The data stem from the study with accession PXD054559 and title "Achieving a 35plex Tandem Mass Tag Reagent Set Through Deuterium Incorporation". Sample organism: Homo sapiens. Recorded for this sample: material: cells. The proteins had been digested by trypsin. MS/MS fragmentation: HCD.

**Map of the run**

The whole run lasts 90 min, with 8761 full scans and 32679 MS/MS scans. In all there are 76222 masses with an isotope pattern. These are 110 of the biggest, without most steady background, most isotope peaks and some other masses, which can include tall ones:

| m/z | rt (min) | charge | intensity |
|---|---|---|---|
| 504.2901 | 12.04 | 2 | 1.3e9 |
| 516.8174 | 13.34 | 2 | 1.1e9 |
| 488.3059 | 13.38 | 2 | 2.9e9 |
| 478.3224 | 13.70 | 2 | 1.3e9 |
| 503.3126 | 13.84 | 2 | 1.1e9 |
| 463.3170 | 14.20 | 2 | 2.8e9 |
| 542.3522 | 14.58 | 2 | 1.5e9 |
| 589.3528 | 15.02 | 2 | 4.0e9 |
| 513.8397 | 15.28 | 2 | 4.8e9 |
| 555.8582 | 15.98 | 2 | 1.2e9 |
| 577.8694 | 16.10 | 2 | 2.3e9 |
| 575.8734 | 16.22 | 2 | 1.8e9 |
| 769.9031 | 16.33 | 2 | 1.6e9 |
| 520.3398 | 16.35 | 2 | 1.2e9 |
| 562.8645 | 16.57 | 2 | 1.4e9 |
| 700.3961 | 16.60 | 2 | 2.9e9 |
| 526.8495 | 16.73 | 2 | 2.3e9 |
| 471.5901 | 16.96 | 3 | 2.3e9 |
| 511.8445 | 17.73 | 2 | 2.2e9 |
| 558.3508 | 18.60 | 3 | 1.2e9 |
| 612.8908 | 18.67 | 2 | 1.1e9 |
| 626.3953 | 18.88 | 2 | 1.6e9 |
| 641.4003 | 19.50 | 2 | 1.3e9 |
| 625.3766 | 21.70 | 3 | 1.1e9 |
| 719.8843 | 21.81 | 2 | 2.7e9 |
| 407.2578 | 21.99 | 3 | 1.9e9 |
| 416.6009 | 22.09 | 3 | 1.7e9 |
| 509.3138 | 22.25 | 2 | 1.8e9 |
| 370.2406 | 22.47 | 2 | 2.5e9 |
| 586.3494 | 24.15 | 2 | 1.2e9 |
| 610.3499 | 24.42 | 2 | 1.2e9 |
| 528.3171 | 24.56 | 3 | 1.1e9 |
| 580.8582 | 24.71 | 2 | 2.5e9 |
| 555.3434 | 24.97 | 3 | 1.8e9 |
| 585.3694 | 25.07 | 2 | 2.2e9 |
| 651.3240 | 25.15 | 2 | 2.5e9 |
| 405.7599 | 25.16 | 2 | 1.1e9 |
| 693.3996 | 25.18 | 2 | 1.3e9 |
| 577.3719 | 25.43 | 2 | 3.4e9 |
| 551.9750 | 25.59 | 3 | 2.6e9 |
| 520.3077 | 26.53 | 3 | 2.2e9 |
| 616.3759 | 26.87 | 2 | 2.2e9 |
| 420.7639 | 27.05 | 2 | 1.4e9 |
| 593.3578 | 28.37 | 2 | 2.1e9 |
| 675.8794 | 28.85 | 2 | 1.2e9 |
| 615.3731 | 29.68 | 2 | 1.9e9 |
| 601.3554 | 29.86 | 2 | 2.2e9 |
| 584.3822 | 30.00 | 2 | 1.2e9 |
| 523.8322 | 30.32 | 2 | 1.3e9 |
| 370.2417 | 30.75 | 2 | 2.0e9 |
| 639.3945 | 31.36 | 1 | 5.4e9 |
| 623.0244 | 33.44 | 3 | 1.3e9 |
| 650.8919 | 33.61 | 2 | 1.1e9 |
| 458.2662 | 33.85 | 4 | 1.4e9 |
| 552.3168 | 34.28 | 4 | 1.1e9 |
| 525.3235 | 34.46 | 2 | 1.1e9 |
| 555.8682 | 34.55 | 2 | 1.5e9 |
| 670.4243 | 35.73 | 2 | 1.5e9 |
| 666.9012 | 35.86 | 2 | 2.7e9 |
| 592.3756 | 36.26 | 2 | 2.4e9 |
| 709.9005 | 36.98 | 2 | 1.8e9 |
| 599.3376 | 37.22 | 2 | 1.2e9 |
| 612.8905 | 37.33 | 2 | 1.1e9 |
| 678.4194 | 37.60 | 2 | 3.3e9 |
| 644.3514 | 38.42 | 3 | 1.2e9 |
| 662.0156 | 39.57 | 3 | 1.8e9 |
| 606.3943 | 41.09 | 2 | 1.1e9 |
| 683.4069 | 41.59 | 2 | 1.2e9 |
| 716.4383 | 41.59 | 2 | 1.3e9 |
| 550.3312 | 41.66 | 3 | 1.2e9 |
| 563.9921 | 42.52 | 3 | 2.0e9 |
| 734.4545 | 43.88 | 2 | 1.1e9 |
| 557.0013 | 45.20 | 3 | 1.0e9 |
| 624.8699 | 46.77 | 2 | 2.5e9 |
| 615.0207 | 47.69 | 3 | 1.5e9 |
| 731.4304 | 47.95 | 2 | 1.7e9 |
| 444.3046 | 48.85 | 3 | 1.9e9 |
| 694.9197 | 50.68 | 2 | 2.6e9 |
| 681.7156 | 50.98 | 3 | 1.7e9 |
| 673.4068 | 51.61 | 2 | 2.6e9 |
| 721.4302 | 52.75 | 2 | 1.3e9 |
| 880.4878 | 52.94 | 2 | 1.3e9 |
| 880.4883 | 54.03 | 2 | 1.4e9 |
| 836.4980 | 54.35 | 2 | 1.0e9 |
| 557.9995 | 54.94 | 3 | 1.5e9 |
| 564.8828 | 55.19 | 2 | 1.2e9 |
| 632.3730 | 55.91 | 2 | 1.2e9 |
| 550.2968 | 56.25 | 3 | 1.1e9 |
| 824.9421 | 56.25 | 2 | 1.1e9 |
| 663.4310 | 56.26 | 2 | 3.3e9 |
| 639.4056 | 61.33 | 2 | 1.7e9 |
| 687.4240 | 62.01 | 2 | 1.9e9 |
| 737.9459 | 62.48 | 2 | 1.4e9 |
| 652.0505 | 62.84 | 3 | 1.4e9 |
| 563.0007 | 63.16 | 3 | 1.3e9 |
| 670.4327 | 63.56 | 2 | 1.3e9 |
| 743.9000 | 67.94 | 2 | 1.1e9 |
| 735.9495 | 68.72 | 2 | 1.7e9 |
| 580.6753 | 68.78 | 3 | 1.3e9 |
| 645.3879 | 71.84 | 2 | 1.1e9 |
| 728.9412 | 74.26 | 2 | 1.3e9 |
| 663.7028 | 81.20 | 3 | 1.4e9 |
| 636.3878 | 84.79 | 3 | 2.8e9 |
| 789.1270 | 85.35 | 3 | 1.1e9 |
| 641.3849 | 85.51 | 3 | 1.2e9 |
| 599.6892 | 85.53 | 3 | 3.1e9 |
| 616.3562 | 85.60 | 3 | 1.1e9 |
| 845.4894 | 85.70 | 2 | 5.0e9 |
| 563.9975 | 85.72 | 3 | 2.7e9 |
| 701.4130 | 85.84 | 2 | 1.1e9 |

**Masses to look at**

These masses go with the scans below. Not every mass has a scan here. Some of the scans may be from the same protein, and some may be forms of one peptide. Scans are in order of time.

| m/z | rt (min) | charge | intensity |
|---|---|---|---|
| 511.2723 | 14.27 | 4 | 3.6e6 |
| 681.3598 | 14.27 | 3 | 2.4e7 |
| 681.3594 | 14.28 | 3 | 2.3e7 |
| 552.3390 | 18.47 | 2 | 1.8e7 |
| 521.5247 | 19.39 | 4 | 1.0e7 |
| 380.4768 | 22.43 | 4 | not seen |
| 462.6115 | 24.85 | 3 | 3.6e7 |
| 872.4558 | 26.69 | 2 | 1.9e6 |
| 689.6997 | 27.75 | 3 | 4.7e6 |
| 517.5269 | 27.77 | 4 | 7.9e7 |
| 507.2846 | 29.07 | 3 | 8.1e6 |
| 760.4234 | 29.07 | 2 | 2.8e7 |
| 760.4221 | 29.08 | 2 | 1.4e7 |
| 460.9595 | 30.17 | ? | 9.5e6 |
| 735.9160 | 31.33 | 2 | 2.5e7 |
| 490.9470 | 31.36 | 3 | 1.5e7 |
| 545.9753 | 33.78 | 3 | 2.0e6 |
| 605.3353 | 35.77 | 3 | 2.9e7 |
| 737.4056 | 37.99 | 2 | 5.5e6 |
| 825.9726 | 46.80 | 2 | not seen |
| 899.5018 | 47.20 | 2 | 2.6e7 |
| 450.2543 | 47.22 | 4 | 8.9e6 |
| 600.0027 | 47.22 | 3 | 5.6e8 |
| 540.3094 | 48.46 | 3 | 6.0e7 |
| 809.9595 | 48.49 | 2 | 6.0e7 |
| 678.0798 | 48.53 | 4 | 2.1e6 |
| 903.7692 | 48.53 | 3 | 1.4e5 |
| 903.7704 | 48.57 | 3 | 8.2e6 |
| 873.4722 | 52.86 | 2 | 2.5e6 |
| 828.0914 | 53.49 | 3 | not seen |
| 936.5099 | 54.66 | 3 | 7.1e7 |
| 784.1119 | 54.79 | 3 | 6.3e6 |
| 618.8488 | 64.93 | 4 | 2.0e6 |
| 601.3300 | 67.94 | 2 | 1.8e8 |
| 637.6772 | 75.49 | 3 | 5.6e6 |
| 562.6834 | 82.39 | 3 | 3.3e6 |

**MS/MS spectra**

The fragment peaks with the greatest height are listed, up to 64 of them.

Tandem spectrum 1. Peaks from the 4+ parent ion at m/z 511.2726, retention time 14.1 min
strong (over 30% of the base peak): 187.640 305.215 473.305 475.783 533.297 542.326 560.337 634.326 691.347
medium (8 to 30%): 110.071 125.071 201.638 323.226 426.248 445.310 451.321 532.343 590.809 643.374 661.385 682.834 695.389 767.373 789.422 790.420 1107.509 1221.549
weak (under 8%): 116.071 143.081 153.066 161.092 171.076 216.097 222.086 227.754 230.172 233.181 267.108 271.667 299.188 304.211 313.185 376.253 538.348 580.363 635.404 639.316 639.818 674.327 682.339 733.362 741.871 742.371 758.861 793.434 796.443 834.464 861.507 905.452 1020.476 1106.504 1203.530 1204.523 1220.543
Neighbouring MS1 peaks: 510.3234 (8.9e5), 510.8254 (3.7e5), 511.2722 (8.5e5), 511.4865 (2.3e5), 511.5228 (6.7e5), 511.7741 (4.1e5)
Hits:
#1 (tmtpro)-PASTNSDDVRDEK(tmtpro): 99%
Source protein: Glucose-6-phosphate 1-dehydrogenase (G6PD, P11413)
Peaks accounted for:
451.321 → y1
580.363 → y2
695.389 → y3
426.248 → y4^2
475.783 → y5^2
533.297 → y6^2
590.809 → y7^2
634.326 → y8^2
691.347 → y9^2
741.871 → y10^2
473.305 → b2
560.337 → b3
661.385 → b4
834.464 → y4-NH3
682.339 → y9-H2O^2
682.834 → y9-NH3^2
733.362 → y10-NH3^2
542.326 → b3-H2O
643.374 → b4-H2O
445.310 → a2
532.343 → a3
216.097 → int. TN
305.215 → intact tag
742.371 → y10^2 13C

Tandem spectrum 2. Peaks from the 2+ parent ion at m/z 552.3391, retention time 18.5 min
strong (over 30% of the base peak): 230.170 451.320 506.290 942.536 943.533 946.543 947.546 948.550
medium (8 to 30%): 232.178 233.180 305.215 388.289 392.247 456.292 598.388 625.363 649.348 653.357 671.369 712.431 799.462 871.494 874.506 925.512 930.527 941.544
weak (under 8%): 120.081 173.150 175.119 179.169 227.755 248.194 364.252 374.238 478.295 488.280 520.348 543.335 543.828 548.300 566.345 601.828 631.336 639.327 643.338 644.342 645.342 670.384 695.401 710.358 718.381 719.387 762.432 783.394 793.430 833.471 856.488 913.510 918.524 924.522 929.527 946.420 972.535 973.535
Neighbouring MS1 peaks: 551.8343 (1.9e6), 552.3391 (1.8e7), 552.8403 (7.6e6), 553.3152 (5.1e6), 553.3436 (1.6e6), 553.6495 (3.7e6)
Hits: no confident match

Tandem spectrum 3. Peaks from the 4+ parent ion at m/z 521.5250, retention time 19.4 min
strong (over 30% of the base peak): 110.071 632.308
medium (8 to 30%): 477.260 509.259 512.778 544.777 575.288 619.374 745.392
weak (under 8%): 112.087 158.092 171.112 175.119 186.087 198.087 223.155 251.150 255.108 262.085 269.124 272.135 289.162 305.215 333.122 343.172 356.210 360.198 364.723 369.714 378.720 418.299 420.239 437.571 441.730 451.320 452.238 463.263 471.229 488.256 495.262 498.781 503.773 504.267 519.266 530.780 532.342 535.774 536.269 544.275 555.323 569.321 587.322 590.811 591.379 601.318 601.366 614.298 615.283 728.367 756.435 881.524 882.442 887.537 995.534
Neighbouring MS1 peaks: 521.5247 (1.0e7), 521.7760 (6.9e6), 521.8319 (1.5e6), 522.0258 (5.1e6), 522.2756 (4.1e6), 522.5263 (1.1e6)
Hits:
#1 (tmtpro)-LNSHM(ox)NALHLGSQANR: 99%
Source protein: Glucose-6-phosphate 1-dehydrogenase (G6PD, P11413)
Peaks accounted for:
175.119 → y1
289.162 → y2
360.198 → y3
488.256 → y4
575.288 → y5
632.308 → y6
745.392 → y7
882.442 → y8
441.730 → y8^2
995.534 → y9
590.811 → y11^2
418.299 → b1
532.342 → b2
619.374 → b3
756.435 → b4
378.720 → b4^2
452.238 → b5^2
509.259 → b6^2
544.777 → b7^2
601.318 → b8^2
158.092 → y1-NH3
272.135 → y2-NH3
343.172 → y3-NH3
471.229 → y4-NH3
614.298 → y6-H2O
615.283 → y6-NH3
728.367 → y7-NH3
601.366 → b3-H2O
369.714 → b4-H2O^2
535.774 → b7-H2O^2
536.269 → b7-NH3^2
591.379 → a3
171.112 → int. LG
186.087 → int. NA
223.155 → int. LH-CO
251.150 → int. LH
262.085 → int. M(ox)N
333.122 → int. M(ox)NA
110.071 → H immonium
112.087 → R-NH3 immonium
305.215 → intact tag

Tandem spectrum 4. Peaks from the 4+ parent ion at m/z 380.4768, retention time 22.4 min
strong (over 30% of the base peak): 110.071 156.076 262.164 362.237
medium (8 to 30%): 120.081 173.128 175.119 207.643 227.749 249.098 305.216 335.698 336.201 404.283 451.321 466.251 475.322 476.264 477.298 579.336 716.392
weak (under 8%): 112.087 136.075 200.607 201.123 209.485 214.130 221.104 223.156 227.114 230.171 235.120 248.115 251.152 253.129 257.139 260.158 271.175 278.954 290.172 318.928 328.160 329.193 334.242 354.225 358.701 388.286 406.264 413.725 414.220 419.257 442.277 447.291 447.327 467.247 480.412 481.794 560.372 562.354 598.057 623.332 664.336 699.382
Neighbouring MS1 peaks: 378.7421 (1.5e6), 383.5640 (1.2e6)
Hits: unidentified

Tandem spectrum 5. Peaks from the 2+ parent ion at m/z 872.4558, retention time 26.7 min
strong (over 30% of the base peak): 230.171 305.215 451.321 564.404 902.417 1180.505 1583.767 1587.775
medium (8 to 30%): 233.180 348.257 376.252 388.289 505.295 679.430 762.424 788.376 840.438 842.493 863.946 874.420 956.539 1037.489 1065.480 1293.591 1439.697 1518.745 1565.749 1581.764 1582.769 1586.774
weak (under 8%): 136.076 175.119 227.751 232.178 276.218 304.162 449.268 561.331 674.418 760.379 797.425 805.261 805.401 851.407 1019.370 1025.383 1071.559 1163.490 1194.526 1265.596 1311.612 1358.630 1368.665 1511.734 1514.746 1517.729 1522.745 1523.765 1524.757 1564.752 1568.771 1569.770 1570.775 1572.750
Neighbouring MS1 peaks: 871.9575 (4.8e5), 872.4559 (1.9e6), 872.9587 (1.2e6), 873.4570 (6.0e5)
Hits:
#1 (tmtpro)-AED(-h2o)GENYDIK(tmtpro): 50%
#2 (tmtpro)-AEDGE(-h2o)NYDIK(tmtpro): 35%
Too few site-determining ions to place the modification firmly.
Source protein: Tubulin-specific chaperone A (TBCA, O75347)
Peaks accounted for (top candidate):
451.321 → y1
564.404 → y2
679.430 → y3
842.493 → y4
956.539 → y5
1368.665 → y9
376.252 → b1
505.295 → b2
788.376 → b5
902.417 → b6
1065.480 → b7
1180.505 → b8
1293.591 → b9
1163.490 → b8-NH3
348.257 → a1
760.379 → a5
874.420 → a6
1037.489 → a7
1265.596 → a9
863.946 → precursor-NH3^2
136.076 → Y immonium
305.215 → intact tag

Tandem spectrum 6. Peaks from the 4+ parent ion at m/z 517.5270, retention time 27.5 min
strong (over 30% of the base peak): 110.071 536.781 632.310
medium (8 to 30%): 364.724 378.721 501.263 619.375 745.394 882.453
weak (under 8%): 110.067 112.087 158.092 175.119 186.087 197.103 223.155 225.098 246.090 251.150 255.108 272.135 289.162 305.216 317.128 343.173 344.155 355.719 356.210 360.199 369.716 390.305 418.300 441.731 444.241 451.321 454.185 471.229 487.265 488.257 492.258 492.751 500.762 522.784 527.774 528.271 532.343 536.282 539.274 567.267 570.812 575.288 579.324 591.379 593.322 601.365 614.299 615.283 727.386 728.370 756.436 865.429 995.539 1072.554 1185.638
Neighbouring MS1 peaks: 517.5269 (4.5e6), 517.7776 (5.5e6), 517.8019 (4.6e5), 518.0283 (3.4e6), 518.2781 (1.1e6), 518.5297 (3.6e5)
Relative to scan 3, this peptide measures about 15.99 Da lighter. The peaks in common include scan 3's y3, y4, y5, y6, y7, y8, y8^2 and y9. Moved by the same mass, divided by the ion's charge: scan 3's b5^2 to 444.241, b6^2 to 501.263, b7^2 to 536.781, b8^2 to 593.322.
Hits:
#1 (tmtpro)-LNSHMNALHLGSQANR: 99%
Source protein: Glucose-6-phosphate 1-dehydrogenase (G6PD, P11413)
Peaks accounted for:
175.119 → y1
289.162 → y2
360.199 → y3
488.257 → y4
575.288 → y5
632.310 → y6
745.394 → y7
882.453 → y8
441.731 → y8^2
995.539 → y9
418.300 → b1
532.343 → b2
619.375 → b3
756.436 → b4
378.721 → b4^2
444.241 → b5^2
501.263 → b6^2
1072.554 → b7
536.781 → b7^2
1185.638 → b8
593.322 → b8^2
158.092 → y1-NH3
272.135 → y2-NH3
343.173 → y3-NH3
471.229 → y4-NH3
614.299 → y6-H2O
615.283 → y6-NH3
727.386 → y7-H2O
728.370 → y7-NH3
865.429 → y8-NH3
601.365 → b3-H2O
369.716 → b4-H2O^2
492.258 → b6-H2O^2
492.751 → b6-NH3^2
527.774 → b7-H2O^2
528.271 → b7-NH3^2
390.305 → a1
591.379 → a3
186.087 → int. NA
197.103 → int. SH-CO
223.155 → int. LH-CO
225.098 → int. SH
246.090 → int. MN
251.150 → int. LH
317.128 → int. MNA
344.155 → int. GSQA
454.185 → int. HMNA
110.071 → H immonium
112.087 → R-NH3 immonium
305.216 → intact tag

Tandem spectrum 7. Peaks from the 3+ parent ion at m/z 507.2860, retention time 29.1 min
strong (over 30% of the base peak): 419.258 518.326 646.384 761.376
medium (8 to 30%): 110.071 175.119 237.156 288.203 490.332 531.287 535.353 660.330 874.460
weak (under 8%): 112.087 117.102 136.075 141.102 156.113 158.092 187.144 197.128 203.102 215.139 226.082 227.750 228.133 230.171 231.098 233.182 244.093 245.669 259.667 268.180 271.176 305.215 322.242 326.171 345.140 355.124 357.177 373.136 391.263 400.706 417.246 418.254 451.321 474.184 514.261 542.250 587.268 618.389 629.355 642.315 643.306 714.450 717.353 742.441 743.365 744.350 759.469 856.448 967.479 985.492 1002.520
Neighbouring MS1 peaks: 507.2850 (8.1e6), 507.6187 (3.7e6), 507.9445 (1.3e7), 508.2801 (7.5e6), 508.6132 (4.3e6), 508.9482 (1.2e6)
Hits:
#1 (tmtpro)-NVQLTENEIR: 99%
Source protein: Serine/threonine-protein phosphatase PP1-alpha catalytic subunit (PPP1CA, P62136)
Peaks accounted for:
175.119 → y1
288.203 → y2
417.246 → y3
531.287 → y4
660.330 → y5
761.376 → y6
874.460 → y7
1002.520 → y8
419.258 → b1
518.326 → b2
646.384 → b3
759.469 → b4
158.092 → y1-NH3
271.176 → y2-NH3
514.261 → y4-NH3
642.315 → y5-H2O
643.306 → y5-NH3
743.365 → y6-H2O
744.350 → y6-NH3
856.448 → y7-H2O
985.492 → y8-NH3
629.355 → b3-NH3
742.441 → b4-NH3
391.263 → a1
490.332 → a2
618.389 → a3
187.144 → int. LT-CO
197.128 → int. LT-H2O
203.102 → int. TE-CO
215.139 → int. LT
226.082 → int. EN-H2O
228.133 → int. VQ
231.098 → int. TE
244.093 → int. EN
345.140 → int. TEN
355.124 → int. ENE-H2O
357.177 → int. NEI
373.136 → int. ENE
474.184 → int. TENE
112.087 → R-NH3 immonium
305.215 → intact tag

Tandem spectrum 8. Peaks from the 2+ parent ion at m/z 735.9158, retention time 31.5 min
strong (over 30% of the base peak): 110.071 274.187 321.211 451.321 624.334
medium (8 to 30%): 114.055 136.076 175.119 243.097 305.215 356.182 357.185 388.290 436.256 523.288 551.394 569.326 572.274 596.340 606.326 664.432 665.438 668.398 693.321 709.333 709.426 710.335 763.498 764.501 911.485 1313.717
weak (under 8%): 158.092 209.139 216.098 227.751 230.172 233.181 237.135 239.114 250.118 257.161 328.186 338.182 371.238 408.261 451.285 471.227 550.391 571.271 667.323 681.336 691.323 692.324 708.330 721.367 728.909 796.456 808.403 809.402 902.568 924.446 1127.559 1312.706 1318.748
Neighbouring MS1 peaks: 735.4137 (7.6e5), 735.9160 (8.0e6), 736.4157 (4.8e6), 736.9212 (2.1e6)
Hits:
#1 (ac)-AELNTHVNVK(tmtpro): 99%
Source protein: SPATS2-like protein (SPATS2L, Q9NUQ6)
Peaks accounted for:
451.321 → y1
550.391 → y2
664.432 → y3
763.498 → y4
114.055 → b1
243.097 → b2
356.182 → b3
571.271 → b5
708.330 → b6
328.186 → a3
338.182 → int. THV
110.071 → H immonium
305.215 → intact tag

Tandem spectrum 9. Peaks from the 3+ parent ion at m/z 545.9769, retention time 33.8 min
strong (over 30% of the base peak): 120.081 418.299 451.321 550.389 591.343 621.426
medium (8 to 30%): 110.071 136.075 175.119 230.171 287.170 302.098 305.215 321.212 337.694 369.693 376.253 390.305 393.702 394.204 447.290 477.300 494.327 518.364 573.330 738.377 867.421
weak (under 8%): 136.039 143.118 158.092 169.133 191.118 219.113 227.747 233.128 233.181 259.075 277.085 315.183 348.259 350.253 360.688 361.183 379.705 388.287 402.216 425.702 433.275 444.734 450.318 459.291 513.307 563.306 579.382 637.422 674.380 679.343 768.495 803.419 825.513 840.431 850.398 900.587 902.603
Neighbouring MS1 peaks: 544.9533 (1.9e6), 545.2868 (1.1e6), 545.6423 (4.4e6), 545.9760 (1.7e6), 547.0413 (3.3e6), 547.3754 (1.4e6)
Hits:
#1 (tmtpro)-ATNM(ox)EFAVK(tmtpro) picked at isotope +1: 99%
Source protein: Ribosomal protein S6 kinase alpha-3 (RPS6KA3, P51812)
Peaks accounted for:
451.321 → y1
550.389 → y2
621.426 → y3
768.495 → y4
376.253 → b1
477.300 → b2
591.343 → b3
738.377 → b4
867.421 → b5
459.291 → b2-H2O
573.330 → b3-H2O
674.380 → b4-CH4SO
803.419 → b5-CH4SO
850.398 → b5-NH3
348.259 → a1
191.118 → int. FA-CO
219.113 → int. FA
259.075 → int. M(ox)E-H2O
277.085 → int. M(ox)E
120.081 → F immonium
305.215 → intact tag

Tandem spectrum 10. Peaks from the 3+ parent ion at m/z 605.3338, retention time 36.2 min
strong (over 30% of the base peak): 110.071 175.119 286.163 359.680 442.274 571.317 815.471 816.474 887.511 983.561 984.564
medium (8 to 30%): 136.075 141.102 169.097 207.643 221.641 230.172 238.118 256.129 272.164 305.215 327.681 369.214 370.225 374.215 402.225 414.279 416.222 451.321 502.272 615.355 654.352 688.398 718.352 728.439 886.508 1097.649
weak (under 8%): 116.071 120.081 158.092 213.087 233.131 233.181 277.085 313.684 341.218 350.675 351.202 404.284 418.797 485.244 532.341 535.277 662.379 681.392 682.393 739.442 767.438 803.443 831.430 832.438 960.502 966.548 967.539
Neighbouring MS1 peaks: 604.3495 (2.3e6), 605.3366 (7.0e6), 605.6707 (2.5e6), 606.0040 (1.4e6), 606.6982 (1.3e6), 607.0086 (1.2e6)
Hits:
#1 (tmtpro)-HEM(ox)LPASLIQAQR: 99%
Source protein: 6-phosphogluconate dehydrogenase, decarboxylating (PGD, P52209)
Peaks accounted for:
175.119 → y1
374.215 → y3
502.272 → y4
615.355 → y5
728.439 → y6
815.471 → y7
886.508 → y8
983.561 → y9
442.274 → b1
221.641 → b1^2
571.317 → b2
286.163 → b2^2
718.352 → b3
359.680 → b3^2
831.430 → b4
416.222 → b4^2
158.092 → y1-NH3
485.244 → y4-NH3
966.548 → y9-NH3
654.352 → b3-CH4SO
350.675 → b3-H2O^2
767.438 → b4-CH4SO
414.279 → a1
803.443 → a4
141.102 → int. PA-CO
169.097 → int. PA
238.118 → int. PAS-H2O
256.129 → int. PAS
277.085 → int. EM(ox)
369.214 → int. LPAS
110.071 → H immonium
305.215 → intact tag
816.474 → y7 13C

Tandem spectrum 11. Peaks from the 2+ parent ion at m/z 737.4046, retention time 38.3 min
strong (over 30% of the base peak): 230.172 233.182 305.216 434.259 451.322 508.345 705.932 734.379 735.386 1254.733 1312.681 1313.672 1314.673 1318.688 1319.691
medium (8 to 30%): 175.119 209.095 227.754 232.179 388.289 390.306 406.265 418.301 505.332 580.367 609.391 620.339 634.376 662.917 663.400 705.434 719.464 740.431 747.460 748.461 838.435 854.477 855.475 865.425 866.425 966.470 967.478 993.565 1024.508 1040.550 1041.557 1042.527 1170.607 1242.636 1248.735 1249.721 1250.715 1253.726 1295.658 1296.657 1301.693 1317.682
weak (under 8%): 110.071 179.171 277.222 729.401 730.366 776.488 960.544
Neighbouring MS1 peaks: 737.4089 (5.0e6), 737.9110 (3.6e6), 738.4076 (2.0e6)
Hits:
#1 (tmtpro)-EWNMTGK(tmtpro): 99%
Source protein: SPATS2-like protein (SPATS2L, Q9NUQ6)
Peaks accounted for:
451.322 → y1
508.345 → y2
609.391 → y3
740.431 → y4
854.477 → y5
1040.550 → y6
434.259 → b1
620.339 → b2
734.379 → b3
865.425 → b4
966.470 → b5
406.265 → a1
305.216 → intact tag

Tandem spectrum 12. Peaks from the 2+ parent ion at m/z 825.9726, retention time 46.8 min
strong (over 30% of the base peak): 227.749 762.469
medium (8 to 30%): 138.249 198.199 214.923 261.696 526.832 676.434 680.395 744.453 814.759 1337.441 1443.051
Hits: none found

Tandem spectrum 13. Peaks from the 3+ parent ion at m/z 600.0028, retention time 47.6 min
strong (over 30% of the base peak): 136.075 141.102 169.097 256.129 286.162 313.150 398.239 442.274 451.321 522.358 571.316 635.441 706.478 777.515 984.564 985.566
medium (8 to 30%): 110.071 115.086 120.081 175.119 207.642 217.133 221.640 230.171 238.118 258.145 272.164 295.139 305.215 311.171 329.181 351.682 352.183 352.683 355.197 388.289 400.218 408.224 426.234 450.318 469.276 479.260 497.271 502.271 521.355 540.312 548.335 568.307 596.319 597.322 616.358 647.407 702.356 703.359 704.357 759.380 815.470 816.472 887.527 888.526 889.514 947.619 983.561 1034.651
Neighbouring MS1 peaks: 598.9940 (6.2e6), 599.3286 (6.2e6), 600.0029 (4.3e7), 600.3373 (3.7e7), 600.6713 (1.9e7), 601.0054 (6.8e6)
Against scan 10, the neutral mass is about 15.99 Da lighter. Shared peaks include that scan's b1, b1^2, b2, b2^2, y1, y4, y7 and y9. Shifted by that mass, divided by the ion's charge: scan 10's b3 to 702.356, b3^2 to 351.682, b4^2 to 408.224.
Hits:
#1 (tmtpro)-HEMLPASLIQAQR: 99%
Source protein: 6-phosphogluconate dehydrogenase, decarboxylating (PGD, P52209)
Peaks accounted for:
175.119 → y1
502.271 → y4
815.470 → y7
983.561 → y9
442.274 → b1
221.640 → b1^2
571.316 → b2
286.162 → b2^2
702.356 → b3
351.682 → b3^2
408.224 → b4^2
540.312 → y10-NH3^2
110.071 → H immonium
305.215 → intact tag

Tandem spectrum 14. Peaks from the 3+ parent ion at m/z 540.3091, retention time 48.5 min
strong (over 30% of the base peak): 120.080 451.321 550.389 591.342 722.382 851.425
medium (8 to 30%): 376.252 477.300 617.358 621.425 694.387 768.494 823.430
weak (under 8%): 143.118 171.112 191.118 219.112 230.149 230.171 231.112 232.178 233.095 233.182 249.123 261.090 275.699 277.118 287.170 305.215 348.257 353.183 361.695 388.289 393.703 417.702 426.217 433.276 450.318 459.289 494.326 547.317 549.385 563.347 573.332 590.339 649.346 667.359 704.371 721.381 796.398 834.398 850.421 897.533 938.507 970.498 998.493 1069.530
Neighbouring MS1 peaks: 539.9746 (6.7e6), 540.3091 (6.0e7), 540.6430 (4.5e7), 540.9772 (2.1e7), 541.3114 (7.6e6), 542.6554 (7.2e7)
Hits:
#1 (tmtpro)-ATNMEFAVK(tmtpro): 99%
Source protein: Ribosomal protein S6 kinase alpha-3 (RPS6KA3, P51812)
Peaks accounted for:
451.321 → y1
550.389 → y2
275.699 → y2^2
621.425 → y3
768.494 → y4
897.533 → y5
376.252 → b1
477.300 → b2
591.342 → b3
722.382 → b4
851.425 → b5
998.493 → b6
1069.530 → b7
459.289 → b2-H2O
573.332 → b3-H2O
704.371 → b4-H2O
834.398 → b5-NH3
348.257 → a1
563.347 → a3
694.387 → a4
823.430 → a5
970.498 → a6
143.118 → int. AV-CO
171.112 → int. AV
191.118 → int. FA-CO
219.112 → int. FA
233.095 → int. ME-CO
249.123 → int. EF-CO
261.090 → int. ME
277.118 → int. EF
120.080 → F immonium
305.215 → intact tag

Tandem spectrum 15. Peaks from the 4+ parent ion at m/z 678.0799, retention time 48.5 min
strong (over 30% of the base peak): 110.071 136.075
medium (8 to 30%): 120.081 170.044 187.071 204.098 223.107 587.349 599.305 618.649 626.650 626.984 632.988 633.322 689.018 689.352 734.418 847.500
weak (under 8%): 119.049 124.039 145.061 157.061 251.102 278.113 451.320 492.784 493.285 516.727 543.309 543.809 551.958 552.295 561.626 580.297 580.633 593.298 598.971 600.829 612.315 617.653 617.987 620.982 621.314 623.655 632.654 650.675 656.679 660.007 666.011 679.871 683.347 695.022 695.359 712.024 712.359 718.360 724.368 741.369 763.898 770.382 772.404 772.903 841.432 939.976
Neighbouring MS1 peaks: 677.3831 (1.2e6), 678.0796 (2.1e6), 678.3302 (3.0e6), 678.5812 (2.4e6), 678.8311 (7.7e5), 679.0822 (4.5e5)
Hits:
#1 (tmtpro)-PGQFIHTNWTGHGGTVSSSSYNA: 90%
Source protein: 6-phosphogluconate dehydrogenase, decarboxylating (PGD, P52209)
Peaks accounted for:
204.098 → y2
587.349 → b3
734.418 → b4
847.500 → b5
492.784 → b6^2
543.309 → b7^2
772.404 → b11^2
598.971 → b14^3
632.654 → b15^3
187.071 → y2-NH3
763.898 → b11-NH3^2
223.107 → int. SY-CO
251.102 → int. SY
278.113 → int. YN
110.071 → H immonium
120.081 → F immonium
136.075 → Y immonium
493.285 → b6^2 13C
543.809 → b7^2 13C
772.903 → b11^2 13C

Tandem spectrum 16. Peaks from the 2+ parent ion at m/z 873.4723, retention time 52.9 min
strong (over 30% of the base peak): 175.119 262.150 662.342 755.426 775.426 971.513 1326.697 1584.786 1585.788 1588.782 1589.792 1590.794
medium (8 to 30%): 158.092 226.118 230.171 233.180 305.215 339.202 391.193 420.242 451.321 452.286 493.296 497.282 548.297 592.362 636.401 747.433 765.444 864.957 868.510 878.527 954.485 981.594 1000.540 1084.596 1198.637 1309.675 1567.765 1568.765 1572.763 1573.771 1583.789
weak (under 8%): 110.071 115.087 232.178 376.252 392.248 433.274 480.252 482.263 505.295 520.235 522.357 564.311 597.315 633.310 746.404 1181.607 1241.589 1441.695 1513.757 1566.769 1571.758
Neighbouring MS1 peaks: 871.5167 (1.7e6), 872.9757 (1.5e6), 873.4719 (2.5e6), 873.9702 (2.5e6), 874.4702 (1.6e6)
Hits:
#1 (tmtpro)-DQNLPQILEESR: 99%
Source protein: Contactin-associated protein 1 (CNTNAP1, P78357)
Peaks accounted for:
175.119 → y1
262.150 → y2
391.193 → y3
520.235 → y4
746.404 → y6
971.513 → y8
1084.596 → y9
1198.637 → y10
1326.697 → y11
420.242 → b1
548.297 → b2
662.342 → b3
775.426 → b4
1000.540 → b6
158.092 → y1-NH3
954.485 → y8-NH3
1181.607 → y10-NH3
1309.675 → y11-NH3
392.248 → a1
747.433 → a4
864.957 → precursor-NH3^2
339.202 → int. LPQ
452.286 → int. LPQI
305.215 → intact tag

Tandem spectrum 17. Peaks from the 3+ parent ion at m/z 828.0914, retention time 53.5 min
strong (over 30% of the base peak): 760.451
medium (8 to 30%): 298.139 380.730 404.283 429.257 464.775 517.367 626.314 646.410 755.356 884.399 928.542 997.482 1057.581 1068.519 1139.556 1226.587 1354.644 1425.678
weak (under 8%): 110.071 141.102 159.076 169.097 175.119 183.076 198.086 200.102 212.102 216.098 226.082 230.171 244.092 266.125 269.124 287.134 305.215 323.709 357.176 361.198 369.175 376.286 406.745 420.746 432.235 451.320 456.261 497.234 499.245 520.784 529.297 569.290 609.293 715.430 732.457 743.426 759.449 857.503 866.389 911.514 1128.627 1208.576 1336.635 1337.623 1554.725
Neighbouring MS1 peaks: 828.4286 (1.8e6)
Hits:
#1 (tmtpro)-VIENPAEAQSAALEEGHAWR: 99%
Source protein: Growth factor receptor-bound protein 10 (GRB10, Q13322)
Peaks accounted for:
175.119 → y1
361.198 → y2
432.235 → y3
569.290 → y4
626.314 → y5
755.356 → y6
884.399 → y7
997.482 → y8
499.245 → y8^2
1068.519 → y9
1139.556 → y10
1226.587 → y11
1354.644 → y12
1425.678 → y13
1554.725 → y14
404.283 → b1
517.367 → b2
646.410 → b3
760.451 → b4
857.503 → b5
928.542 → b6
1057.581 → b7
1128.627 → b8
609.293 → y5-NH3
369.175 → y6-H2O^2
866.389 → y7-H2O
1208.576 → y11-H2O
1336.635 → y12-H2O
1337.623 → y12-NH3
743.426 → b4-NH3
911.514 → b6-NH3
376.286 → a1
732.457 → a4
141.102 → int. PA-CO
159.076 → int. SA
169.097 → int. PA
198.086 → int. QS-H2O
200.102 → int. AQ
212.102 → int. NP
216.098 → int. QS
226.082 → int. EN-H2O
244.092 → int. EN
266.125 → int. GHA
269.124 → int. AQS-H2O
287.134 → int. AQS
298.139 → int. PAE
357.176 → int. IEN
497.234 → int. PAEAQ
110.071 → H immonium
305.215 → intact tag

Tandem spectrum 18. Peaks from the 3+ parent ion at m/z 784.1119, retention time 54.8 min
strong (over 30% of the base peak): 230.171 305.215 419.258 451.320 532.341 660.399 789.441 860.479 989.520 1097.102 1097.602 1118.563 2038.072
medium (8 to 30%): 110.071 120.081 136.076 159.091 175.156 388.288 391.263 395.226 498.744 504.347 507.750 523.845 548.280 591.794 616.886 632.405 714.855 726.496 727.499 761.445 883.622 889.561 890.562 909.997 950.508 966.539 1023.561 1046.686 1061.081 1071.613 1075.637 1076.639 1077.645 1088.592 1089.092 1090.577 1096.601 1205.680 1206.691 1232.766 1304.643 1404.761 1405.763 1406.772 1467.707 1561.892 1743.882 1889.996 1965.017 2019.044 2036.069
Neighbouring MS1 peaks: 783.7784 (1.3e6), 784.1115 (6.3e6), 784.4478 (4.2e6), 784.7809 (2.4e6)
Hits: no confident match

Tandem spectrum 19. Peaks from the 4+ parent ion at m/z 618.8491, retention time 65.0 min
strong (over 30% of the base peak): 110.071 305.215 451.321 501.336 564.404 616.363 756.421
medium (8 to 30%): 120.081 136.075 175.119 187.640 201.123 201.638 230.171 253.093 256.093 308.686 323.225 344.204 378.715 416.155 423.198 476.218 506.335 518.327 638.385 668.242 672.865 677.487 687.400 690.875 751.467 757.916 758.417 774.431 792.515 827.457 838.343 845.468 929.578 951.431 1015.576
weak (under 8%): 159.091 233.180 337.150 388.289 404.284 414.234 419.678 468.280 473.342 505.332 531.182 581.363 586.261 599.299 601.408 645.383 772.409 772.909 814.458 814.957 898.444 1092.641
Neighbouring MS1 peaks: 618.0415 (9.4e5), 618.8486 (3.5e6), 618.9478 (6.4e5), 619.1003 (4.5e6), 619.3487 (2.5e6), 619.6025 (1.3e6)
Hits:
#1 (tmtpro)-PVDASALGLHDYHDIIK(tmtpro): 99%
Source protein: Bromodomain-containing protein 2 (BRD2, P25440)
Peaks accounted for:
451.321 → y1
564.404 → y2
677.487 → y3
792.515 → y4
929.578 → y5
1092.641 → y6
672.865 → y8^2
757.916 → y10^2
814.458 → y11^2
501.336 → b2
616.363 → b3
687.400 → b4
774.431 → b5
845.468 → b6
1015.576 → b8
690.875 → b11^2
772.409 → b12^2
898.444 → b14^2
599.299 → b14^3
756.421 → b5-H2O
827.457 → b6-H2O
473.342 → a2
253.093 → int. HD
416.155 → int. HDY
423.198 → int. GLHD
531.182 → int. DYHD
110.071 → H immonium
136.075 → Y immonium
305.215 → intact tag
758.417 → y10^2 13C
772.909 → b12^2 13C
814.957 → y11^2 13C

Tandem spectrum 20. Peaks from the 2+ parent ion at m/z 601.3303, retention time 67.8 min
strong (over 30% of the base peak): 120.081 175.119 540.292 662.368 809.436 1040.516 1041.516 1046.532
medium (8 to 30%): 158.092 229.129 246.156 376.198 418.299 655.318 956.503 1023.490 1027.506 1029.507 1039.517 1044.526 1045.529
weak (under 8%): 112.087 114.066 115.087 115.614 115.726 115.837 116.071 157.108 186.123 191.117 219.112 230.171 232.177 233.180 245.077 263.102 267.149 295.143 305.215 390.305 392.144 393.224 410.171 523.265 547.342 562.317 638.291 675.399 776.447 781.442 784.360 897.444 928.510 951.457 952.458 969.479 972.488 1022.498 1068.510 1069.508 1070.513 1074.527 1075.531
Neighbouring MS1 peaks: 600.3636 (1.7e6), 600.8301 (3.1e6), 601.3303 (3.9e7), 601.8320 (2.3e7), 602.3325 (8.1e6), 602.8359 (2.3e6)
Hits:
#1 (tmtpro)-LEDFFAR: 99%
Source protein: Glucose-6-phosphate 1-dehydrogenase (G6PD, P11413) (or a close relative)
Peaks accounted for:
175.119 → y1
246.156 → y2
393.224 → y3
540.292 → y4
655.318 → y5
784.360 → y6
418.299 → b1
547.342 → b2
662.368 → b3
809.436 → b4
956.503 → b5
157.108 → y1-H2O
158.092 → y1-NH3
229.129 → y2-NH3
376.198 → y3-NH3
523.265 → y4-NH3
638.291 → y5-NH3
390.305 → a1
781.442 → a4
928.510 → a5
191.117 → int. FA-CO
219.112 → int. FA
245.077 → int. ED
263.102 → int. DF
267.149 → int. FF-CO
295.143 → int. FF
392.144 → int. EDF
410.171 → int. DFF
112.087 → R-NH3 immonium
120.081 → F immonium
305.215 → intact tag

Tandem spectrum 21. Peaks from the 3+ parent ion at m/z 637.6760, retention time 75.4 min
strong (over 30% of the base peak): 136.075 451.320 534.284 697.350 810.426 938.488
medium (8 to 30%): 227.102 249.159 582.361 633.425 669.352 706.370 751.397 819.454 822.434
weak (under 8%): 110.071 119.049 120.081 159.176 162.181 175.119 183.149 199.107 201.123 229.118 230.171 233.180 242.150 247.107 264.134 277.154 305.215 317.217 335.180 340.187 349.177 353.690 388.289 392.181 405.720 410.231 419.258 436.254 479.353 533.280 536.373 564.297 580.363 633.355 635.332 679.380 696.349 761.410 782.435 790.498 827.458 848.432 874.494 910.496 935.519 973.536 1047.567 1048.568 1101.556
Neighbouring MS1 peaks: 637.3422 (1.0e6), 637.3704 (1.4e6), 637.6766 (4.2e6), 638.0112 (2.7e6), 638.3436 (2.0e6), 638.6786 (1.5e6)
Hits:
#1 (tmtpro)-NDYLQYLDMK(tmtpro): 99%
Source protein: Little elongation complex subunit 2 (ICE2, Q659A1)
Peaks accounted for:
451.320 → y1
582.361 → y2
973.536 → y5
419.258 → b1
534.284 → b2
697.350 → b3
810.426 → b4
938.488 → b5
1101.556 → b6
679.380 → y3-H2O
669.352 → a3
782.435 → a4
910.496 → a5
201.123 → int. LD-CO
229.118 → int. LD
242.150 → int. LQ
249.159 → int. YL-CO
277.154 → int. YL
392.181 → int. DYL
136.075 → Y immonium
305.215 → intact tag
Likely interfering peptide: (tmtpro)-QAEQLVFPLEK(tmtpro)/3 at m/z 637.38, with y2 580.363, b3 633.355, b4 761.410, y4 790.498, b5 874.494

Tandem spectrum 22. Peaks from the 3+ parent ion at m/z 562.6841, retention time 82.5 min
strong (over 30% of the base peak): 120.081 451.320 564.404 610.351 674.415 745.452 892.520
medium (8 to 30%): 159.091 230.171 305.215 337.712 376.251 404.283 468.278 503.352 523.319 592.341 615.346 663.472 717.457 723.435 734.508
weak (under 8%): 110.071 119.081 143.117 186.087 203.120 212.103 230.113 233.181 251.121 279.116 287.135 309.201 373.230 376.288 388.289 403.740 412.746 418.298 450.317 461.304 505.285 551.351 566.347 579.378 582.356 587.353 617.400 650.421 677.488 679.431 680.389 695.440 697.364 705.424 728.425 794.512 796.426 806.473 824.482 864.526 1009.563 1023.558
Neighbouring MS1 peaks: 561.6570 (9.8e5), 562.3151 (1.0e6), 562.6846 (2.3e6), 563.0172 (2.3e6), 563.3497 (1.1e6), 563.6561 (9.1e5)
Hits:
#1 (tmtpro)-VVNGAFMVLK(tmtpro): 90%
Source protein: DDB1- and CUL4-associated factor 5 (DCAF5, Q96JK2)
Peaks accounted for:
451.320 → y1
564.404 → y2
663.472 → y3
794.512 → y4
592.341 → y8^2
404.283 → b1
503.352 → b2
617.400 → b3
674.415 → b4
745.452 → b5
892.520 → b6
1023.558 → b7
728.425 → b5-NH3
376.288 → a1
717.457 → a5
864.526 → a6
251.121 → int. FM-CO
279.116 → int. FM
120.081 → F immonium
305.215 → intact tag

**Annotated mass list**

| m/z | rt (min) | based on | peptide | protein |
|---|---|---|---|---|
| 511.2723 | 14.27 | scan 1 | (tmtpro)-PASTNSDDVRDEK(tmtpro) | G6PD |
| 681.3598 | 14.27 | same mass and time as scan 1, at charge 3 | (tmtpro)-PASTNSDDVRDEK(tmtpro) | G6PD |
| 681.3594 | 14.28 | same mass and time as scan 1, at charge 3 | (tmtpro)-PASTNSDDVRDEK(tmtpro) | G6PD |
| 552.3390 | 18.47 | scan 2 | unknown | - |
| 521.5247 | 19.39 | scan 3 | (tmtpro)-LNSHM(ox)NALHLGSQANR | G6PD |
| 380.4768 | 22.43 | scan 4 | unknown | - |
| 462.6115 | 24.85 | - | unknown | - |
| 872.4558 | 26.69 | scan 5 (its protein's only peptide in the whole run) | (tmtpro)-AED(-h2o)GENYDIK(tmtpro) (site uncertain) | TBCA (rests on one peptide) |
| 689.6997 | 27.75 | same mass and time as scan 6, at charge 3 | (tmtpro)-LNSHMNALHLGSQANR | G6PD |
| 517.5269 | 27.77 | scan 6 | (tmtpro)-LNSHMNALHLGSQANR | G6PD |
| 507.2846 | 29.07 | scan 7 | (tmtpro)-NVQLTENEIR | PPP1CA |
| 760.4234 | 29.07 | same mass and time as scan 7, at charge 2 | (tmtpro)-NVQLTENEIR | PPP1CA |
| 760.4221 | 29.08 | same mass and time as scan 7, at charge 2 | (tmtpro)-NVQLTENEIR | PPP1CA |
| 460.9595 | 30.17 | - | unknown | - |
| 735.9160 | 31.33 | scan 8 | (ac)-AELNTHVNVK(tmtpro) | SPATS2L |
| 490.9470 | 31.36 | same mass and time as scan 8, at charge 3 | (ac)-AELNTHVNVK(tmtpro) | SPATS2L |
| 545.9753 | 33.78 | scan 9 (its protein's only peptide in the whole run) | (tmtpro)-ATNM(ox)EFAVK(tmtpro) picked at isotope +1 | RPS6KA3 (rests on one peptide) |
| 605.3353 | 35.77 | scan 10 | (tmtpro)-HEM(ox)LPASLIQAQR | PGD |
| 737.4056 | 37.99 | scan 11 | (tmtpro)-EWNMTGK(tmtpro) | SPATS2L |
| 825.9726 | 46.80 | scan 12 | unknown | - |
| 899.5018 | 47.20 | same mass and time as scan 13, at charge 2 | (tmtpro)-HEMLPASLIQAQR | PGD |
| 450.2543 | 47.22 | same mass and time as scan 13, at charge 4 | (tmtpro)-HEMLPASLIQAQR | PGD |
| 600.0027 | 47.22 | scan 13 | (tmtpro)-HEMLPASLIQAQR | PGD |
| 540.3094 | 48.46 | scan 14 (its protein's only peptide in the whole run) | (tmtpro)-ATNMEFAVK(tmtpro) | RPS6KA3 (rests on one peptide) |
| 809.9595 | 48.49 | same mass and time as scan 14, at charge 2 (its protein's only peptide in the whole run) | (tmtpro)-ATNMEFAVK(tmtpro) | RPS6KA3 (rests on one peptide) |
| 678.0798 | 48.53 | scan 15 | (tmtpro)-PGQFIHTNWTGHGGTVSSSSYNA | PGD |
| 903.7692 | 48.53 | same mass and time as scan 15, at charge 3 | (tmtpro)-PGQFIHTNWTGHGGTVSSSSYNA | PGD |
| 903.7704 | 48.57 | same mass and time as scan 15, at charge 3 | (tmtpro)-PGQFIHTNWTGHGGTVSSSSYNA | PGD |
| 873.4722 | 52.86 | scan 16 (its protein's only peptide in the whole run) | (tmtpro)-DQNLPQILEESR | CNTNAP1 (rests on one peptide) |
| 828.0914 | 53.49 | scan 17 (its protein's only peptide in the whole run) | (tmtpro)-VIENPAEAQSAALEEGHAWR | GRB10 (rests on one peptide) |
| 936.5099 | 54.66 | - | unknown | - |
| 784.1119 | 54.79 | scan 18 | unknown | - |
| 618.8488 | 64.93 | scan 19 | (tmtpro)-PVDASALGLHDYHDIIK(tmtpro) | BRD2 |
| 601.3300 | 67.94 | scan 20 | (tmtpro)-LEDFFAR | G6PD (or a close relative) |
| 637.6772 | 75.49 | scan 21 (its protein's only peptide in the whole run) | (tmtpro)-NDYLQYLDMK(tmtpro) | ICE2 (rests on one peptide) |
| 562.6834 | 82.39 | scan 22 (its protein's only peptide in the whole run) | (tmtpro)-VVNGAFMVLK(tmtpro) | DCAF5 (rests on one peptide) |

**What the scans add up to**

- Scans 1, 3, 6 and 20: 3 peptides of Glucose-6-phosphate 1-dehydrogenase (G6PD, P11413). These scans cover residues 98-104, 121-136 and 276-288 of its 515 residues. 1 of the peptides could also come from a close relative.
- Scans 8 and 11: 2 peptides of SPATS2-like protein (SPATS2L, Q9NUQ6). These scans cover residues 2-11 and 58-64 of its 558 residues.
- Scans 10, 13 and 15: 2 peptides of 6-phosphogluconate dehydrogenase, decarboxylating (PGD, P52209). These scans cover residues 435-447 and 461-483 of its 483 residues.